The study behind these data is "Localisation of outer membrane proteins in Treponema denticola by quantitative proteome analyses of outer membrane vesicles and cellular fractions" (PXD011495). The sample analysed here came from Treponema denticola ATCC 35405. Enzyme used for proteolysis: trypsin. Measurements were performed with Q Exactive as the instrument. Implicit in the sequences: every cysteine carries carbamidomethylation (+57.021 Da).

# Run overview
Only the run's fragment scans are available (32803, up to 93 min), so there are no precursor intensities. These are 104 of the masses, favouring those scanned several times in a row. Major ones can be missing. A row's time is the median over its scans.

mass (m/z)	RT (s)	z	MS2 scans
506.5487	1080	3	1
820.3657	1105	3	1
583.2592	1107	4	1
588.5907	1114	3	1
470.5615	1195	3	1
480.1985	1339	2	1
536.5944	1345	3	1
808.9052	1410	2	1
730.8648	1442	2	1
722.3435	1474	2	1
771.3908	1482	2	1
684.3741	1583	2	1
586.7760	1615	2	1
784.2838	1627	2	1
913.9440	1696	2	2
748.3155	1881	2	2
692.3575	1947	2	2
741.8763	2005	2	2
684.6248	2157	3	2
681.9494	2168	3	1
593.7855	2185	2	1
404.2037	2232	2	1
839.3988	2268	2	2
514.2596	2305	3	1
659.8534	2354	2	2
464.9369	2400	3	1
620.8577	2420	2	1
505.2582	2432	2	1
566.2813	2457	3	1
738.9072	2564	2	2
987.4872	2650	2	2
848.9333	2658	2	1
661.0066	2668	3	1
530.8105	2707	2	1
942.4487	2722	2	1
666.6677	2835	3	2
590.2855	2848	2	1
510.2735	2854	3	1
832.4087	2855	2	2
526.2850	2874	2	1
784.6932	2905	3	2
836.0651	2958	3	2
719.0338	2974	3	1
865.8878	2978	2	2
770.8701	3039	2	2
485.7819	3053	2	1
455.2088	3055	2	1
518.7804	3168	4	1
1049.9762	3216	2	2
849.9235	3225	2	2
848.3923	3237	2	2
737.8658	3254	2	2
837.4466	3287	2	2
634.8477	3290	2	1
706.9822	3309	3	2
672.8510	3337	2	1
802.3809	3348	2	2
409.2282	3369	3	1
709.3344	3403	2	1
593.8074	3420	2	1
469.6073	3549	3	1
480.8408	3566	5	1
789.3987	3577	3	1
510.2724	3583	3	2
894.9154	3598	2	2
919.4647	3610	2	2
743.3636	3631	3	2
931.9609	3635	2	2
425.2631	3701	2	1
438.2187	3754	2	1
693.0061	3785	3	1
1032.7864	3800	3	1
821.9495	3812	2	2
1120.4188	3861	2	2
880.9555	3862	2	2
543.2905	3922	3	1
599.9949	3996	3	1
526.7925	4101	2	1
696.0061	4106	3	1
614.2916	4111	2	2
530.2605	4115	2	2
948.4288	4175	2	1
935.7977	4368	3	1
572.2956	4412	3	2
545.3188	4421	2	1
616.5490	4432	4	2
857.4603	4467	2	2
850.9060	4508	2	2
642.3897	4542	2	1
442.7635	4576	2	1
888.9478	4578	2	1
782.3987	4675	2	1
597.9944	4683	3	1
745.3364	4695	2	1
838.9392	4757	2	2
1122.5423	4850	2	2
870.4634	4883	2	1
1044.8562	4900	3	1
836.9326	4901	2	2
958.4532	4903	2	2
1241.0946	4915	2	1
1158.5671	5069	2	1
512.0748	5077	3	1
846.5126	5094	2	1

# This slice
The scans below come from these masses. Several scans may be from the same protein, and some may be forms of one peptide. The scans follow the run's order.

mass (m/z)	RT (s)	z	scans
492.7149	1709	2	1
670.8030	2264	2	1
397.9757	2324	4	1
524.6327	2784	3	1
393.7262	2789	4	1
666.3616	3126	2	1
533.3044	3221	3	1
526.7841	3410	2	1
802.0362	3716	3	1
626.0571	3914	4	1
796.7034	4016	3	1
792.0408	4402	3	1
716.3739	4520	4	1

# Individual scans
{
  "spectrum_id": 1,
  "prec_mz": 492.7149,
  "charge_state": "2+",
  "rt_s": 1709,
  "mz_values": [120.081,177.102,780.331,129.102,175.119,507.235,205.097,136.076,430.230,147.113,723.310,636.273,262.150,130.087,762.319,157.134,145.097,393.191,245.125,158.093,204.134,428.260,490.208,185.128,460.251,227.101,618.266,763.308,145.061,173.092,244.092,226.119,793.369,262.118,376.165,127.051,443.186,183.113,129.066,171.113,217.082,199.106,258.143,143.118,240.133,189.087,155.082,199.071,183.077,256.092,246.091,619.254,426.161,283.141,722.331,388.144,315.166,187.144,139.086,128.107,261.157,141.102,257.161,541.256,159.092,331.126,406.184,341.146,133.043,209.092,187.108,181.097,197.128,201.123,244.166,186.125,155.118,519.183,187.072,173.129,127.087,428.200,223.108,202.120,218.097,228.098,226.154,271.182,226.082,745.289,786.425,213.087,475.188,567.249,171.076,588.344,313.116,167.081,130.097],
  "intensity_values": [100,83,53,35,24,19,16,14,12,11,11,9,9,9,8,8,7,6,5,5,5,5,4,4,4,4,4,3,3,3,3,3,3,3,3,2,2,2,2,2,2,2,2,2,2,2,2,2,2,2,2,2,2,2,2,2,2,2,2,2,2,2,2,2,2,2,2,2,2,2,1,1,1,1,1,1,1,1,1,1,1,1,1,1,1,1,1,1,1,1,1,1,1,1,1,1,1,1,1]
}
Labelled peaks: [(120.081, "imm F"), (127.051, "int. GS-18"), (145.061, "int. GS"), (158.093, "y1-17"), (175.119, "y1"), (177.102, "a2"), (189.087, "int. SE-28"), (199.071, "int. SE-18"), (205.097, "b2"), (217.082, "int. SE"), (218.097, "int. NM-28"), (226.082, "int. EN-18"), (244.092, "int. EN"), (245.125, "y2-17"), (246.091, "int. NM"), (262.118, "b3"), (262.150, "y2"), (313.116, "int. SEN-18"), (331.126, "int. SEN"), (376.165, "y3-17"), (388.144, "int. GSEN"), (393.191, "y3"), (490.208, "y4-17"), (507.235, "y4"), (618.266, "y5-18"), (619.254, "y5-17"), (636.273, "y5"), (723.310, "y6"), (762.319, "y7-18"), (763.308, "y7-17"), (780.331, "y7")]
Peptide candidates:
#1 GFGSENMSR, probability 99%

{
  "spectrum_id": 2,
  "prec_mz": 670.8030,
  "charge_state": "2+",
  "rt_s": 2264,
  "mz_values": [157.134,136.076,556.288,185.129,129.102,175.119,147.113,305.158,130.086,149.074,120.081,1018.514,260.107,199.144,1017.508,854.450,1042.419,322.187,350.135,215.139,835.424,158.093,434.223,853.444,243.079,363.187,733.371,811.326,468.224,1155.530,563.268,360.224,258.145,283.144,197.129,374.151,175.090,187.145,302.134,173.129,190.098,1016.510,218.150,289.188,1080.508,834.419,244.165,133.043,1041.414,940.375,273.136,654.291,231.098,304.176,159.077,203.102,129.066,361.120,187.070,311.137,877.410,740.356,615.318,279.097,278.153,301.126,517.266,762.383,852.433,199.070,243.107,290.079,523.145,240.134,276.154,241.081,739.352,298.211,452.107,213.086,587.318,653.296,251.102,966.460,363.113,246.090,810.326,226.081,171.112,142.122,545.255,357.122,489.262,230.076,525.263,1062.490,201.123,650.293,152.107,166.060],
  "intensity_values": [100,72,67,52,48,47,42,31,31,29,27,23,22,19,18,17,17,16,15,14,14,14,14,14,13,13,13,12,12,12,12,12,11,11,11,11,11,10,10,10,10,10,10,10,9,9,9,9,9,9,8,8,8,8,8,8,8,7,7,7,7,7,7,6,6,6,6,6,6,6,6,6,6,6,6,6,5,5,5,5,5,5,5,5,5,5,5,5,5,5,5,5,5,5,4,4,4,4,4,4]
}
Labelled peaks: [(129.102, "y1-18"), (130.086, "y1-17"), (147.113, "y1"), (243.079, "b2-17"), (258.145, "y2-18"), (260.107, "b2"), (276.154, "y2"), (357.122, "b3-17"), (363.187, "y3"), (374.151, "b3"), (434.223, "y4"), (545.255, "y5-18"), (563.268, "y5"), (733.371, "y7"), (834.419, "y8"), (835.424, "y8 isotope"), (1062.490, "y10-17")]
Peptide candidates:
#1 MQNMTGIEASEK at M+2, probability 85%

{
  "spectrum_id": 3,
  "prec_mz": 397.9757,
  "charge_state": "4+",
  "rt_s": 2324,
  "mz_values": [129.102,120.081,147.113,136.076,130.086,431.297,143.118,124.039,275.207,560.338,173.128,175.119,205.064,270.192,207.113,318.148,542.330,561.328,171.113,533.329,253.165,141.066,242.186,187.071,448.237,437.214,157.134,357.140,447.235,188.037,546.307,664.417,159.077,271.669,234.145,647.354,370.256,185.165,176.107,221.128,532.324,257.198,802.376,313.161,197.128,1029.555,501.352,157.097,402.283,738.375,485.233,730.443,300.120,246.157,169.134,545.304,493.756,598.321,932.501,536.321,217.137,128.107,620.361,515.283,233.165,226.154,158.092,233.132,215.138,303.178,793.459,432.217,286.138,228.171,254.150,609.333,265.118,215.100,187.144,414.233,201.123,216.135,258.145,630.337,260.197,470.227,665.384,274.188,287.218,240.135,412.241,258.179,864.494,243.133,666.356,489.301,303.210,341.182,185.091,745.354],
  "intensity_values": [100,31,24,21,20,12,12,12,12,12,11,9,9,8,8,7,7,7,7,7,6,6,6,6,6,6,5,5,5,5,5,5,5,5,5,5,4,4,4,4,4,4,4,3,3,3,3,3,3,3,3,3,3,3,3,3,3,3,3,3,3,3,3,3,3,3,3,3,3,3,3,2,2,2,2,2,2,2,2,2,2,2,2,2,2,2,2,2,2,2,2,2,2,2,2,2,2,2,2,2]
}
Labelled peaks: [(129.102, "y1-18"), (130.086, "y1-17"), (143.118, "a2"), (147.113, "y1"), (171.113, "b2"), (254.150, "b3-64"), (257.198, "y2-18"), (258.179, "y2-17"), (271.669, "y5-18(2+)"), (275.207, "y2"), (286.138, "int. DGL"), (300.120, "int. PSD"), (318.148, "b3"), (357.140, "int. PSDG"), (414.233, "y8-18(2+)"), (431.297, "y4"), (470.227, "int. PSDGL"), (515.283, "y10(2+)"), (542.330, "y5-18"), (560.338, "y5"), (730.443, "y7"), (932.501, "y9"), (1029.555, "y10")]
Peptide candidates:
#1 LGM[+15.9949]LKPSDGLEGVKK at M+1, probability 99%

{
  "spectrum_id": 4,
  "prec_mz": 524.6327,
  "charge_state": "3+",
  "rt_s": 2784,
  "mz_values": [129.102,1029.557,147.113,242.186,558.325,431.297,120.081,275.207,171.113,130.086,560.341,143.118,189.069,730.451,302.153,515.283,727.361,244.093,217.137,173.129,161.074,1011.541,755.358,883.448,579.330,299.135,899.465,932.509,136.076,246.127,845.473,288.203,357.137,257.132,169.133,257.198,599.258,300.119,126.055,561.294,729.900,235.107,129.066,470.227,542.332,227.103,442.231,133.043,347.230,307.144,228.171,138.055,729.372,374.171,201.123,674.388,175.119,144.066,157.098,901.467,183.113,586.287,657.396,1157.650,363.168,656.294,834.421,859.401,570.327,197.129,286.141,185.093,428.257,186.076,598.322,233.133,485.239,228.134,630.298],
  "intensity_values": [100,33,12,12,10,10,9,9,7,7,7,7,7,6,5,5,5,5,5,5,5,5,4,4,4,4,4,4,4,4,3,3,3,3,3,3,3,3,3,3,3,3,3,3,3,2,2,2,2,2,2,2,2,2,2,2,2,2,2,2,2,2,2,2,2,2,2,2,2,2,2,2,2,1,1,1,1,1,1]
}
Labelled peaks: [(129.102, "y1-18"), (130.086, "y1-17"), (143.118, "a2"), (147.113, "y1"), (171.113, "b2"), (257.198, "y2-18"), (275.207, "y2"), (286.141, "int. DGL"), (300.119, "int. PSD"), (302.153, "b3"), (431.297, "y4"), (470.227, "int. PSDGL"), (515.283, "y10(2+)"), (542.332, "y5-18"), (560.341, "y5"), (570.327, "y11-18(2+)"), (579.330, "y11(2+)"), (729.900, "y14(2+)"), (730.451, "y7"), (845.473, "y8"), (899.465, "b9"), (932.509, "y9"), (1011.541, "y10-18"), (1029.557, "y10"), (1157.650, "y11")]
Peptide candidates:
#1 LGMLKPSDGLEGVKK, probability 99%

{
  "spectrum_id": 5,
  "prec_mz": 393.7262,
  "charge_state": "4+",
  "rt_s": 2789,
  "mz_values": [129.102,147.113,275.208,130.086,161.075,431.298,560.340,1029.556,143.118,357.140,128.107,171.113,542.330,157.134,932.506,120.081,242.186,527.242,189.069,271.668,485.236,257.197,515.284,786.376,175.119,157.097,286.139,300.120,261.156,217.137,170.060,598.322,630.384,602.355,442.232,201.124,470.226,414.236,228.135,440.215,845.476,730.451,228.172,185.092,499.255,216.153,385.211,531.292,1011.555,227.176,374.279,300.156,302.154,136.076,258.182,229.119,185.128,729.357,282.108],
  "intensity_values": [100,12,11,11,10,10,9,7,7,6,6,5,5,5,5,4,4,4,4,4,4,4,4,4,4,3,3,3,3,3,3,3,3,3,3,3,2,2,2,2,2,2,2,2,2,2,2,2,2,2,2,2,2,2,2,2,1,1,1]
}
Same neutral mass as scan 4, in a different charge state and at about the same time. The peaks in common include scan 4's y2, y4, y5, y7, y8, y9, y10 and y10(2+).
Labelled peaks: [(129.102, "y1-18"), (130.086, "y1-17"), (143.118, "a2"), (147.113, "y1"), (171.113, "b2"), (216.153, "y4(2+)"), (257.197, "y2-18"), (258.182, "y2-17"), (271.668, "y5-18(2+)"), (275.208, "y2"), (282.108, "int. PSD-18"), (286.139, "int. DGL"), (300.120, "int. PSD"), (300.156, "int. GLE"), (302.154, "b3"), (357.140, "int. PSDG"), (374.279, "y3"), (414.236, "y8-18(2+)"), (431.298, "y4"), (470.226, "int. PSDGL"), (515.284, "y10(2+)"), (542.330, "y5-18"), (560.340, "y5"), (730.451, "y7"), (845.476, "y8"), (932.506, "y9"), (1011.555, "y10-18"), (1029.556, "y10")]
Peptide candidates:
#1 LGMLKPSDGLEGVKK, probability 99%

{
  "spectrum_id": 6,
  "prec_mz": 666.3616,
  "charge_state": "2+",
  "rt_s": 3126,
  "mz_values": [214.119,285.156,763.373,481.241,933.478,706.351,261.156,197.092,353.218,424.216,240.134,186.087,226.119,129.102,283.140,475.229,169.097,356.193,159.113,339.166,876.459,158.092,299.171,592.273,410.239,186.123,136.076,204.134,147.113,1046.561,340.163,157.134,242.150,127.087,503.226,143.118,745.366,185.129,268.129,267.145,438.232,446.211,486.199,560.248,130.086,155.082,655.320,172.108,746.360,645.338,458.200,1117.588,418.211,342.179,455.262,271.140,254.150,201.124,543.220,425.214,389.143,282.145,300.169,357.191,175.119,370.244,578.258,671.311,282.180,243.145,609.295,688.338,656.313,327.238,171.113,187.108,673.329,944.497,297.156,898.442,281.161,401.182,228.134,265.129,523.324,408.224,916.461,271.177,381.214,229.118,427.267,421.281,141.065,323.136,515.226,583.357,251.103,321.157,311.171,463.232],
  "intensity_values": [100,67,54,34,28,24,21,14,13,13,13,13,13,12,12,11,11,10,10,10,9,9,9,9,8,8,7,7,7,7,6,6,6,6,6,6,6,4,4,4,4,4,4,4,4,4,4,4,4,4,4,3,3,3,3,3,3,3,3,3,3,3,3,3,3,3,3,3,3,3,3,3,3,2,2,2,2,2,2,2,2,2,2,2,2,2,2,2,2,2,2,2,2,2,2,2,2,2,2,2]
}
Labelled peaks: [(127.087, "int. GP-28"), (129.102, "y1-18"), (130.086, "y1-17"), (136.076, "imm Y"), (143.118, "int. LG-28"), (147.113, "y1"), (155.082, "int. GP"), (157.134, "int. AL-28"), (158.092, "int. NA-28"), (171.113, "int. LG"), (185.129, "int. AL"), (186.087, "int. NA"), (186.123, "a2"), (187.108, "y2-17"), (197.092, "b2-17"), (204.134, "y2"), (214.119, "b2"), (226.119, "int. PQ"), (228.134, "int. GIG"), (242.150, "int. ALG"), (243.145, "y3-18"), (261.156, "y3"), (267.145, "b3-18"), (268.129, "b3-17"), (283.140, "int. GPQ"), (285.156, "b3"), (299.171, "int. NAL"), (340.163, "int. GPQG"), (356.193, "int. NALG"), (381.214, "b4-17"), (424.216, "y4"), (427.267, "a5"), (438.232, "b5-17"), (455.262, "b5"), (481.241, "y5"), (503.226, "int. PQGYG"), (560.248, "int. PQGYGG"), (592.273, "y6-17"), (609.295, "y6"), (706.351, "y7"), (763.373, "y8"), (876.459, "y9"), (933.478, "y10"), (1046.561, "y11")]
Peptide candidates:
#1 VNALGIGPQGYGGK at M+1, probability 99%

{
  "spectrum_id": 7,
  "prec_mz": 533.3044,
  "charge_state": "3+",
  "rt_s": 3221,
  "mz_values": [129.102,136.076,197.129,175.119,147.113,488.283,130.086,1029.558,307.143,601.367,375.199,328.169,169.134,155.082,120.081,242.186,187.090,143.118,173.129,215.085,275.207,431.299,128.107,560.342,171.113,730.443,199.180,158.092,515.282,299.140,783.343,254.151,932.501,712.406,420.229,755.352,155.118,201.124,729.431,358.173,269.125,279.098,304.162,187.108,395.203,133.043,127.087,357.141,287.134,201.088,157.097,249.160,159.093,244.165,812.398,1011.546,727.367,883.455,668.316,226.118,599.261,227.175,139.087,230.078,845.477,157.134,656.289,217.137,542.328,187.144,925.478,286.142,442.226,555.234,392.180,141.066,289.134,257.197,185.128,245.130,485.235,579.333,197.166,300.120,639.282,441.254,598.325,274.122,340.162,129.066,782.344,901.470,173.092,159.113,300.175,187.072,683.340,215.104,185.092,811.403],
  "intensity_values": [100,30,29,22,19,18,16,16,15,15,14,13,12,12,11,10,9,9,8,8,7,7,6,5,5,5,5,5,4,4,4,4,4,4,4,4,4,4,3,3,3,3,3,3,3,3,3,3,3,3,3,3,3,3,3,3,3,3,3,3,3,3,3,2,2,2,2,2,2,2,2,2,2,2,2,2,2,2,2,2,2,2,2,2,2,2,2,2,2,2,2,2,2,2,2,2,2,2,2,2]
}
Compared with scan 4, this peptide measures about 26.02 Da heavier. Shared peaks include that scan's y4, y5, y7, y8, y9, y10, y10(2+) and y11(2+). Moved by the same mass: that scan's b2 to 197.129, b3 to 328.169, b9 to 925.478.
Labelled peaks: [(129.102, "y1-18"), (130.086, "y1-17"), (147.113, "y1"), (169.134, "a2"), (197.129, "b2"), (257.197, "y2-18"), (275.207, "y2"), (286.142, "int. DGL"), (300.120, "int. PSD"), (300.175, "a3"), (328.169, "b3"), (357.141, "int. PSDG"), (431.299, "y4"), (441.254, "b4"), (515.282, "y10(2+)"), (542.328, "y5-18"), (560.342, "y5"), (579.333, "y11(2+)"), (730.443, "y7"), (845.477, "y8"), (925.478, "b9"), (932.501, "y9"), (1011.546, "y10-18"), (1029.558, "y10")]
Peptide candidates:
#1 [+26.0157]-LGMLKPSDGLEGVKK, probability 85%

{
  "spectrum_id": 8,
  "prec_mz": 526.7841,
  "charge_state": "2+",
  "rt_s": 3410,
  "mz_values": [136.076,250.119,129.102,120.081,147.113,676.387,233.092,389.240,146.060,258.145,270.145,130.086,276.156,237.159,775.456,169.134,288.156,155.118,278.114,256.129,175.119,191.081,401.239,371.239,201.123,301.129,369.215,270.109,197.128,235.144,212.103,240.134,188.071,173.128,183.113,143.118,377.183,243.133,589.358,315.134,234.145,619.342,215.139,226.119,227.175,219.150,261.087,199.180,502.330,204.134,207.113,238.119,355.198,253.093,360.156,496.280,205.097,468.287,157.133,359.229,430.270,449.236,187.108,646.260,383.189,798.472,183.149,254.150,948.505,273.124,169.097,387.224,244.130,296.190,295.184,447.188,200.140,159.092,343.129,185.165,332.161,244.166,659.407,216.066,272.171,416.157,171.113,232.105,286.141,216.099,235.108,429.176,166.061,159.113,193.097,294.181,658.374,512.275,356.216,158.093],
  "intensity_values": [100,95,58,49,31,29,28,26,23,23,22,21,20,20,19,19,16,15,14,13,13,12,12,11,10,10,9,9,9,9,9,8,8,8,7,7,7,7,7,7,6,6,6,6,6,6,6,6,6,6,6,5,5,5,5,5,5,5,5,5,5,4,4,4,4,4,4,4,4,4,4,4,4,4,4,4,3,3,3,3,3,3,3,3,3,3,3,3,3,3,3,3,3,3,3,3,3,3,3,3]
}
Labelled peaks: [(129.102, "y1-18"), (130.086, "y1-17"), (136.076, "imm Y"), (147.113, "y1"), (250.119, "a2"), (258.145, "y2-18"), (261.087, "b2-17"), (270.145, "int. SSI-18"), (276.156, "y2"), (278.114, "b2"), (288.156, "int. SSI"), (295.184, "y5(2+)"), (356.216, "int. ILE"), (360.156, "b3-17"), (377.183, "b3"), (387.224, "int. VSSI"), (389.240, "y3"), (401.239, "int. SSIL"), (447.188, "b4-17"), (589.358, "y5"), (658.374, "y6-18"), (676.387, "y6"), (775.456, "y7")]
Peptide candidates:
#1 NYVSSILEK, probability 99%

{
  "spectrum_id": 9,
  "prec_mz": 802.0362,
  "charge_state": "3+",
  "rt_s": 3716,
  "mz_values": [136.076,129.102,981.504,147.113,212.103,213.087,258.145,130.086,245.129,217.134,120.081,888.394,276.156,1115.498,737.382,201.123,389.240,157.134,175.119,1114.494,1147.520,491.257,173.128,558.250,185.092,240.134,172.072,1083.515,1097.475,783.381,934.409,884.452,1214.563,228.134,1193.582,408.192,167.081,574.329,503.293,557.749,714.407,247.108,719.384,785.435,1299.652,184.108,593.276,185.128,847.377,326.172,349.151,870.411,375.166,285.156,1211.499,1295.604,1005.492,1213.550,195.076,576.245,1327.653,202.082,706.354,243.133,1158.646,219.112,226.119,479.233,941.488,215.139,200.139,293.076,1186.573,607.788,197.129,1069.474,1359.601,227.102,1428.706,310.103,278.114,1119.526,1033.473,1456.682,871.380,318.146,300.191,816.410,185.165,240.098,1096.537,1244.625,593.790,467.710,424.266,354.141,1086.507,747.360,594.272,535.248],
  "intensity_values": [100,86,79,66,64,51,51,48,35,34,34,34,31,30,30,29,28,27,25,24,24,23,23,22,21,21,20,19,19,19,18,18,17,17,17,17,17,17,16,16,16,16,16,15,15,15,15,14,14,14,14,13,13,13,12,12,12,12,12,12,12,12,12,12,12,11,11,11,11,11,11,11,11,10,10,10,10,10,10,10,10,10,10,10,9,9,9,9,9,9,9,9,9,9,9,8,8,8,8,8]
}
Labelled peaks: [(120.081, "imm F"), (129.102, "y1-18"), (130.086, "y1-17"), (136.076, "imm Y"), (147.113, "y1"), (157.134, "a2"), (185.128, "b2"), (258.145, "y2-18"), (276.156, "y2"), (349.151, "int. YAN"), (375.166, "int. YNP"), (389.240, "y3"), (408.192, "int. PFY"), (424.266, "b4-64"), (467.710, "b8(2+)"), (491.257, "y8(2+)"), (593.276, "int. PFYAN"), (706.354, "int. PFYANL"), (737.382, "y6"), (783.381, "b7-64"), (847.377, "b7"), (870.411, "b8-64"), (884.452, "y7"), (934.409, "b8"), (981.504, "y8"), (1033.473, "b9-64"), (1069.474, "a9"), (1096.537, "y9"), (1097.475, "b9"), (1147.520, "b10-64"), (1193.582, "y10"), (1359.601, "b12-64")]
Peptide candidates:
#1 ALM[+15.9949]RPM[+15.9949]DSYNPDPFYANLEK, probability 99%

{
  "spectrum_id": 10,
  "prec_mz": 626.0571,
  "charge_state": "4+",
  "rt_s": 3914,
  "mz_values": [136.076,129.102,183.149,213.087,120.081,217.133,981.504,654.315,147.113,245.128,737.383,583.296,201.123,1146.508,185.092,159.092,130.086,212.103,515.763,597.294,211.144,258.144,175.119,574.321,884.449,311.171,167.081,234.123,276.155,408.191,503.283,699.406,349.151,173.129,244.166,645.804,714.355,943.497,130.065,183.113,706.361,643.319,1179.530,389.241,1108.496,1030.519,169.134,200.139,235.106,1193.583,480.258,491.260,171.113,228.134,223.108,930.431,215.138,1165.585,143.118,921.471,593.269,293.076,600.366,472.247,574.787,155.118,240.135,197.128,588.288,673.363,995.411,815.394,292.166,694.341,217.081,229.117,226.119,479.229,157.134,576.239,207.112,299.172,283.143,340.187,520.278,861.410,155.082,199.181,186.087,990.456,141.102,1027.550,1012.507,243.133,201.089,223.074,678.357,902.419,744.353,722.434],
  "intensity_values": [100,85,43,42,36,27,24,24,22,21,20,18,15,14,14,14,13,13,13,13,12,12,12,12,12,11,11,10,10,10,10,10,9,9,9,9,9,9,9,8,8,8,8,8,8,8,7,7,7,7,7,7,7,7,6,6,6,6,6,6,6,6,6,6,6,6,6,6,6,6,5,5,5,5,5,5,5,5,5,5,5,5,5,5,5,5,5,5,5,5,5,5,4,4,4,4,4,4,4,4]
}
Labelled peaks: [(120.081, "imm F"), (129.102, "y1-18"), (130.086, "y1-17"), (136.076, "imm Y"), (147.113, "y1"), (183.113, "b2-17"), (200.139, "b2"), (258.144, "y2-18"), (276.155, "y2"), (299.172, "int. ANL"), (349.151, "int. YAN"), (389.241, "y3"), (408.191, "int. PFY"), (472.247, "b8(2+)"), (479.229, "int. PFYA"), (491.260, "y8(2+)"), (503.283, "y4"), (515.763, "b9(2+)"), (574.321, "y5"), (588.288, "b10-18(2+)"), (593.269, "int. PFYAN"), (597.294, "b10(2+)"), (600.366, "b5"), (645.804, "b11-17(2+)"), (654.315, "b11(2+)"), (706.361, "int. PFYANL"), (737.383, "y6"), (884.449, "y7"), (981.504, "y8"), (990.456, "b17-18(2+)"), (1012.507, "b9-18"), (1030.519, "b9"), (1165.585, "a10"), (1193.583, "b10")]
Peptide candidates:
#1 KALMRPMDSYNPDPFYANLEK at M+1, probability 99%

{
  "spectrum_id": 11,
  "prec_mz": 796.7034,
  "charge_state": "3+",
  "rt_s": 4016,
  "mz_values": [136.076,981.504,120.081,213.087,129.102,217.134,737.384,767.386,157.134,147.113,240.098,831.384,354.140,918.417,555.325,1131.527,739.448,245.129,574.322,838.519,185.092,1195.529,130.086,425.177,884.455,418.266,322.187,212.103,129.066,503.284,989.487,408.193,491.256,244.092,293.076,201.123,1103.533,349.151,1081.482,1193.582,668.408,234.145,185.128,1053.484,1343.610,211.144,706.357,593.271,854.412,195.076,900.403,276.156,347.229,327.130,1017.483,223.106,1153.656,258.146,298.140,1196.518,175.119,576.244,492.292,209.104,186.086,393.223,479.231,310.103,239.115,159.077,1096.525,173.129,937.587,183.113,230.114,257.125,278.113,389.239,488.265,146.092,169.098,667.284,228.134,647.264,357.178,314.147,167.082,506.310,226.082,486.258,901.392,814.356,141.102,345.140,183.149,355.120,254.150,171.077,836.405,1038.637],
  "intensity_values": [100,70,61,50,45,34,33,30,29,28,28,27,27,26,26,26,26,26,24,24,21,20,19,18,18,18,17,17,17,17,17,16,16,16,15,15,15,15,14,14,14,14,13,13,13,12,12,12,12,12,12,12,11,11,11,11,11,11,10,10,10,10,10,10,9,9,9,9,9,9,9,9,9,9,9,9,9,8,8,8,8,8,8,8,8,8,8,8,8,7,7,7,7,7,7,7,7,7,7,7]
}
Relative to scan 9, this peptide measures about 16.00 Da lighter. Recurring here: that scan's y2, y3, y6, y7, y8, y8(2+), y9 and y10. Moved by the same mass: scan 9's b7 to 831.384, b8 to 918.417, b9 to 1081.482.
Labelled peaks: [(120.081, "imm F"), (129.102, "y1-18"), (130.086, "y1-17"), (136.076, "imm Y"), (147.113, "y1"), (157.134, "a2"), (185.128, "b2"), (258.146, "y2-18"), (276.156, "y2"), (327.130, "int. NPD"), (349.151, "int. YAN"), (357.178, "int. NLE"), (389.239, "y3"), (408.193, "int. PFY"), (479.231, "int. PFYA"), (486.258, "y4-17"), (488.265, "b4"), (491.256, "y8(2+)"), (503.284, "y4"), (574.322, "y5"), (593.271, "int. PFYAN"), (706.357, "int. PFYANL"), (737.384, "y6"), (767.386, "b7-64"), (814.356, "b7-17"), (831.384, "b7"), (884.455, "y7"), (900.403, "b8-18"), (901.392, "b8-17"), (918.417, "b8"), (981.504, "y8"), (1017.483, "b9-64"), (1053.484, "a9"), (1081.482, "b9"), (1096.525, "y9"), (1131.527, "b10-64"), (1193.582, "y10"), (1195.529, "b10"), (1343.610, "b12-64")]
Peptide candidates:
#1 ALM[+15.9949]RPMDSYNPDPFYANLEK, probability 90%
#2 ALMRPM[+15.9949]DSYNPDPFYANLEK, probability 5%
Too few site-determining ions to place the modification firmly.
Probable co-eluting peptide: QQNAQGGFSSTQDTVVALHALSK/3 at m/z 796.41, with y2 234.145, b2 257.125, y3 347.229, y4 418.266, y5 555.325, y6 668.408, y7 739.448, y8 838.519, y9 937.587, y10 1038.637, y11 1153.656

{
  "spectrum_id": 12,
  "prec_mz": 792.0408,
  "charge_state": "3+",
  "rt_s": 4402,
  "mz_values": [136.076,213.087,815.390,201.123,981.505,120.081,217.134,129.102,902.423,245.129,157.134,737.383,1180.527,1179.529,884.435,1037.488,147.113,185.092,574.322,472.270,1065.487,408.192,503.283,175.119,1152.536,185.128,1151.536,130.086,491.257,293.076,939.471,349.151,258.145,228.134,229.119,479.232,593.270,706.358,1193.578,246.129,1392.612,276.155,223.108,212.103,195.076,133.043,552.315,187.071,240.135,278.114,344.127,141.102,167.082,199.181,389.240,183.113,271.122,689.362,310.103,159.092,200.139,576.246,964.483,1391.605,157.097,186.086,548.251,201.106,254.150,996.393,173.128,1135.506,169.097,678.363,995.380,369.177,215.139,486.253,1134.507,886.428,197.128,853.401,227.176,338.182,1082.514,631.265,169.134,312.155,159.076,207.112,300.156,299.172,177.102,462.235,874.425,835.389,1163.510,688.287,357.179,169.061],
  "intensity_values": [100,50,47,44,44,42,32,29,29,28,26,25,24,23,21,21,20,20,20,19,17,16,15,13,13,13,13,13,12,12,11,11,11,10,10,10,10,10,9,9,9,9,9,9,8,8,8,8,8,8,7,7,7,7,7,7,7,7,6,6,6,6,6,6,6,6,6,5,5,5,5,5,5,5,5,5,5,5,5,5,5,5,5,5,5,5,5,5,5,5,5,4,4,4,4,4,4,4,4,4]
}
Labelled peaks: [(120.081, "imm F"), (129.102, "y1-18"), (130.086, "y1-17"), (136.076, "imm Y"), (147.113, "y1"), (157.134, "a2"), (185.092, "int. PD-28"), (185.128, "b2"), (186.086, "int. AN"), (200.139, "int. NL-28"), (212.103, "int. NP"), (213.087, "int. PD"), (217.134, "int. PF-28"), (228.134, "int. NL"), (245.129, "int. PF"), (258.145, "y2-18"), (276.155, "y2"), (278.114, "int. YN"), (299.172, "int. ANL"), (344.127, "int. PMD"), (349.151, "int. YAN"), (357.179, "int. NLE"), (389.240, "y3"), (408.192, "int. PFY"), (462.235, "int. YANL"), (472.270, "b4"), (479.232, "int. PFYA"), (486.253, "y4-17"), (491.257, "y8(2+)"), (503.283, "y4"), (574.322, "y5"), (593.270, "int. PFYAN"), (706.358, "int. PFYANL"), (737.383, "y6"), (815.390, "b7"), (874.425, "a8"), (902.423, "b8"), (964.483, "y8-17"), (981.505, "y8"), (1037.488, "a9"), (1065.487, "b9"), (1151.536, "a10"), (1152.536, "a10 isotope"), (1179.529, "b10"), (1180.527, "b10 isotope"), (1193.578, "y10"), (1391.605, "b12"), (1392.612, "b12 isotope")]
Peptide candidates:
#1 ALMRPMDSYNPDPFYANLEK at M+2, probability 99%

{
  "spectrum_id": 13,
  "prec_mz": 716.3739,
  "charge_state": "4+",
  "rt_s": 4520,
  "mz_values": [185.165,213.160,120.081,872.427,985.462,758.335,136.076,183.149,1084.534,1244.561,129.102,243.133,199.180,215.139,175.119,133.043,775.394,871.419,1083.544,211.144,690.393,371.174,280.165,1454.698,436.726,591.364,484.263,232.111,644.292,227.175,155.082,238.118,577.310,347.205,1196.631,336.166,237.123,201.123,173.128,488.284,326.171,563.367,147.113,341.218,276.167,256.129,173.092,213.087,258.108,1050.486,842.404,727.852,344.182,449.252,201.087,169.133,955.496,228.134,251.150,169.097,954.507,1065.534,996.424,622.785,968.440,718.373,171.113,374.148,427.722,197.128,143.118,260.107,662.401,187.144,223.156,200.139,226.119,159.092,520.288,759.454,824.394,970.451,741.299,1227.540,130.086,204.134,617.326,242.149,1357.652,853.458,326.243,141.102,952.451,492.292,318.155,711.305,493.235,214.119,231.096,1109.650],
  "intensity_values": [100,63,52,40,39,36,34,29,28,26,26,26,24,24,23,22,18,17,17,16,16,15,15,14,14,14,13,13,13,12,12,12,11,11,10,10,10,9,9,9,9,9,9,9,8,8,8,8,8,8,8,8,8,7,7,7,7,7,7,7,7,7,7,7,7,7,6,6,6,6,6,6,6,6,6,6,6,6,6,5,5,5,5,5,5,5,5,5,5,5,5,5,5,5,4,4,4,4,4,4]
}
Labelled peaks: [(133.043, "imm C(cam)"), (136.076, "imm Y"), (175.119, "y1"), (185.165, "a2"), (213.160, "b2"), (242.149, "int. IAG"), (276.167, "y2"), (318.155, "int. PTH-18"), (326.171, "int. IET-18"), (326.243, "b3"), (336.166, "int. PTH"), (344.182, "int. IET"), (347.205, "y3"), (371.174, "int. PIC"), (374.148, "int. CVN"), (449.252, "int. PTHI"), (484.263, "y4"), (493.235, "y8(2+)"), (520.288, "int. PTHIA"), (577.310, "int. PTHIAG"), (622.785, "y10(2+)"), (644.292, "y5"), (727.852, "y12(2+)"), (758.335, "y6"), (775.394, "y13-18(2+)"), (871.419, "y7"), (968.440, "y8-17"), (985.462, "y8"), (1084.534, "y9"), (1227.540, "y10-17"), (1244.561, "y10"), (1357.652, "y11"), (1454.698, "y12")]
Peptide candidates:
#1 VLIETYPTHIAGLPICVNINCHATR, probability 99%

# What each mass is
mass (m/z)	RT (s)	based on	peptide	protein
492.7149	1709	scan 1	GFGSENMSR	Hydro-lyase, tartrate/fumarate family, alpha subunit (Q73MI8)
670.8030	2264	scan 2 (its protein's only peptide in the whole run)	MQNMTGIEASEK at M+2	DNA-binding response regulator (Q73RE0) (rests on one peptide)
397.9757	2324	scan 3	LGM[+15.9949]LKPSDGLEGVKK at M+1	Hydro-lyase, tartrate/fumarate family, alpha subunit (Q73MI8)
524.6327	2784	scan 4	LGMLKPSDGLEGVKK	Hydro-lyase, tartrate/fumarate family, alpha subunit (Q73MI8)
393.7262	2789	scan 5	LGMLKPSDGLEGVKK	Hydro-lyase, tartrate/fumarate family, alpha subunit (Q73MI8)
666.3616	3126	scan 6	VNALGIGPQGYGGK at M+1	Hydro-lyase, tartrate/fumarate family, alpha subunit (Q73MI8)
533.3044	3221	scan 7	[+26.0157]-LGMLKPSDGLEGVKK	Hydro-lyase, tartrate/fumarate family, alpha subunit (Q73MI8)
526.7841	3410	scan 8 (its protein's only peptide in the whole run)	NYVSSILEK	DNA-binding response regulator (Q73RE0) (rests on one peptide)
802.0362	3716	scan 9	ALM[+15.9949]RPM[+15.9949]DSYNPDPFYANLEK	Hydro-lyase, tartrate/fumarate family, alpha subunit (Q73MI8)
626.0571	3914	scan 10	KALMRPMDSYNPDPFYANLEK at M+1	Hydro-lyase, tartrate/fumarate family, alpha subunit (Q73MI8)
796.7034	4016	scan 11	ALM[+15.9949]RPMDSYNPDPFYANLEK (site uncertain)	Hydro-lyase, tartrate/fumarate family, alpha subunit (Q73MI8)
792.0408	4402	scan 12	ALMRPMDSYNPDPFYANLEK at M+2	Hydro-lyase, tartrate/fumarate family, alpha subunit (Q73MI8)
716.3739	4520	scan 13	VLIETYPTHIAGLPICVNINCHATR	Hydro-lyase, tartrate/fumarate family, alpha subunit (Q73MI8)

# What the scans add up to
- Scans 1, 3, 4, 5, 6, 7, 9, 10, 11, 12 and 13: 6 peptides of Hydro-lyase, tartrate/fumarate family, alpha subunit (TDE_1520, Q73MI8). These scans cover residues 147-170, 206-226, 232-245 and 251-275 of its 281 residues.
- Scans 2 and 8: 2 peptides of DNA-binding response regulator (TDE_0149, Q73RE0). These scans cover residues 55-66 and 177-185 of its 201 residues.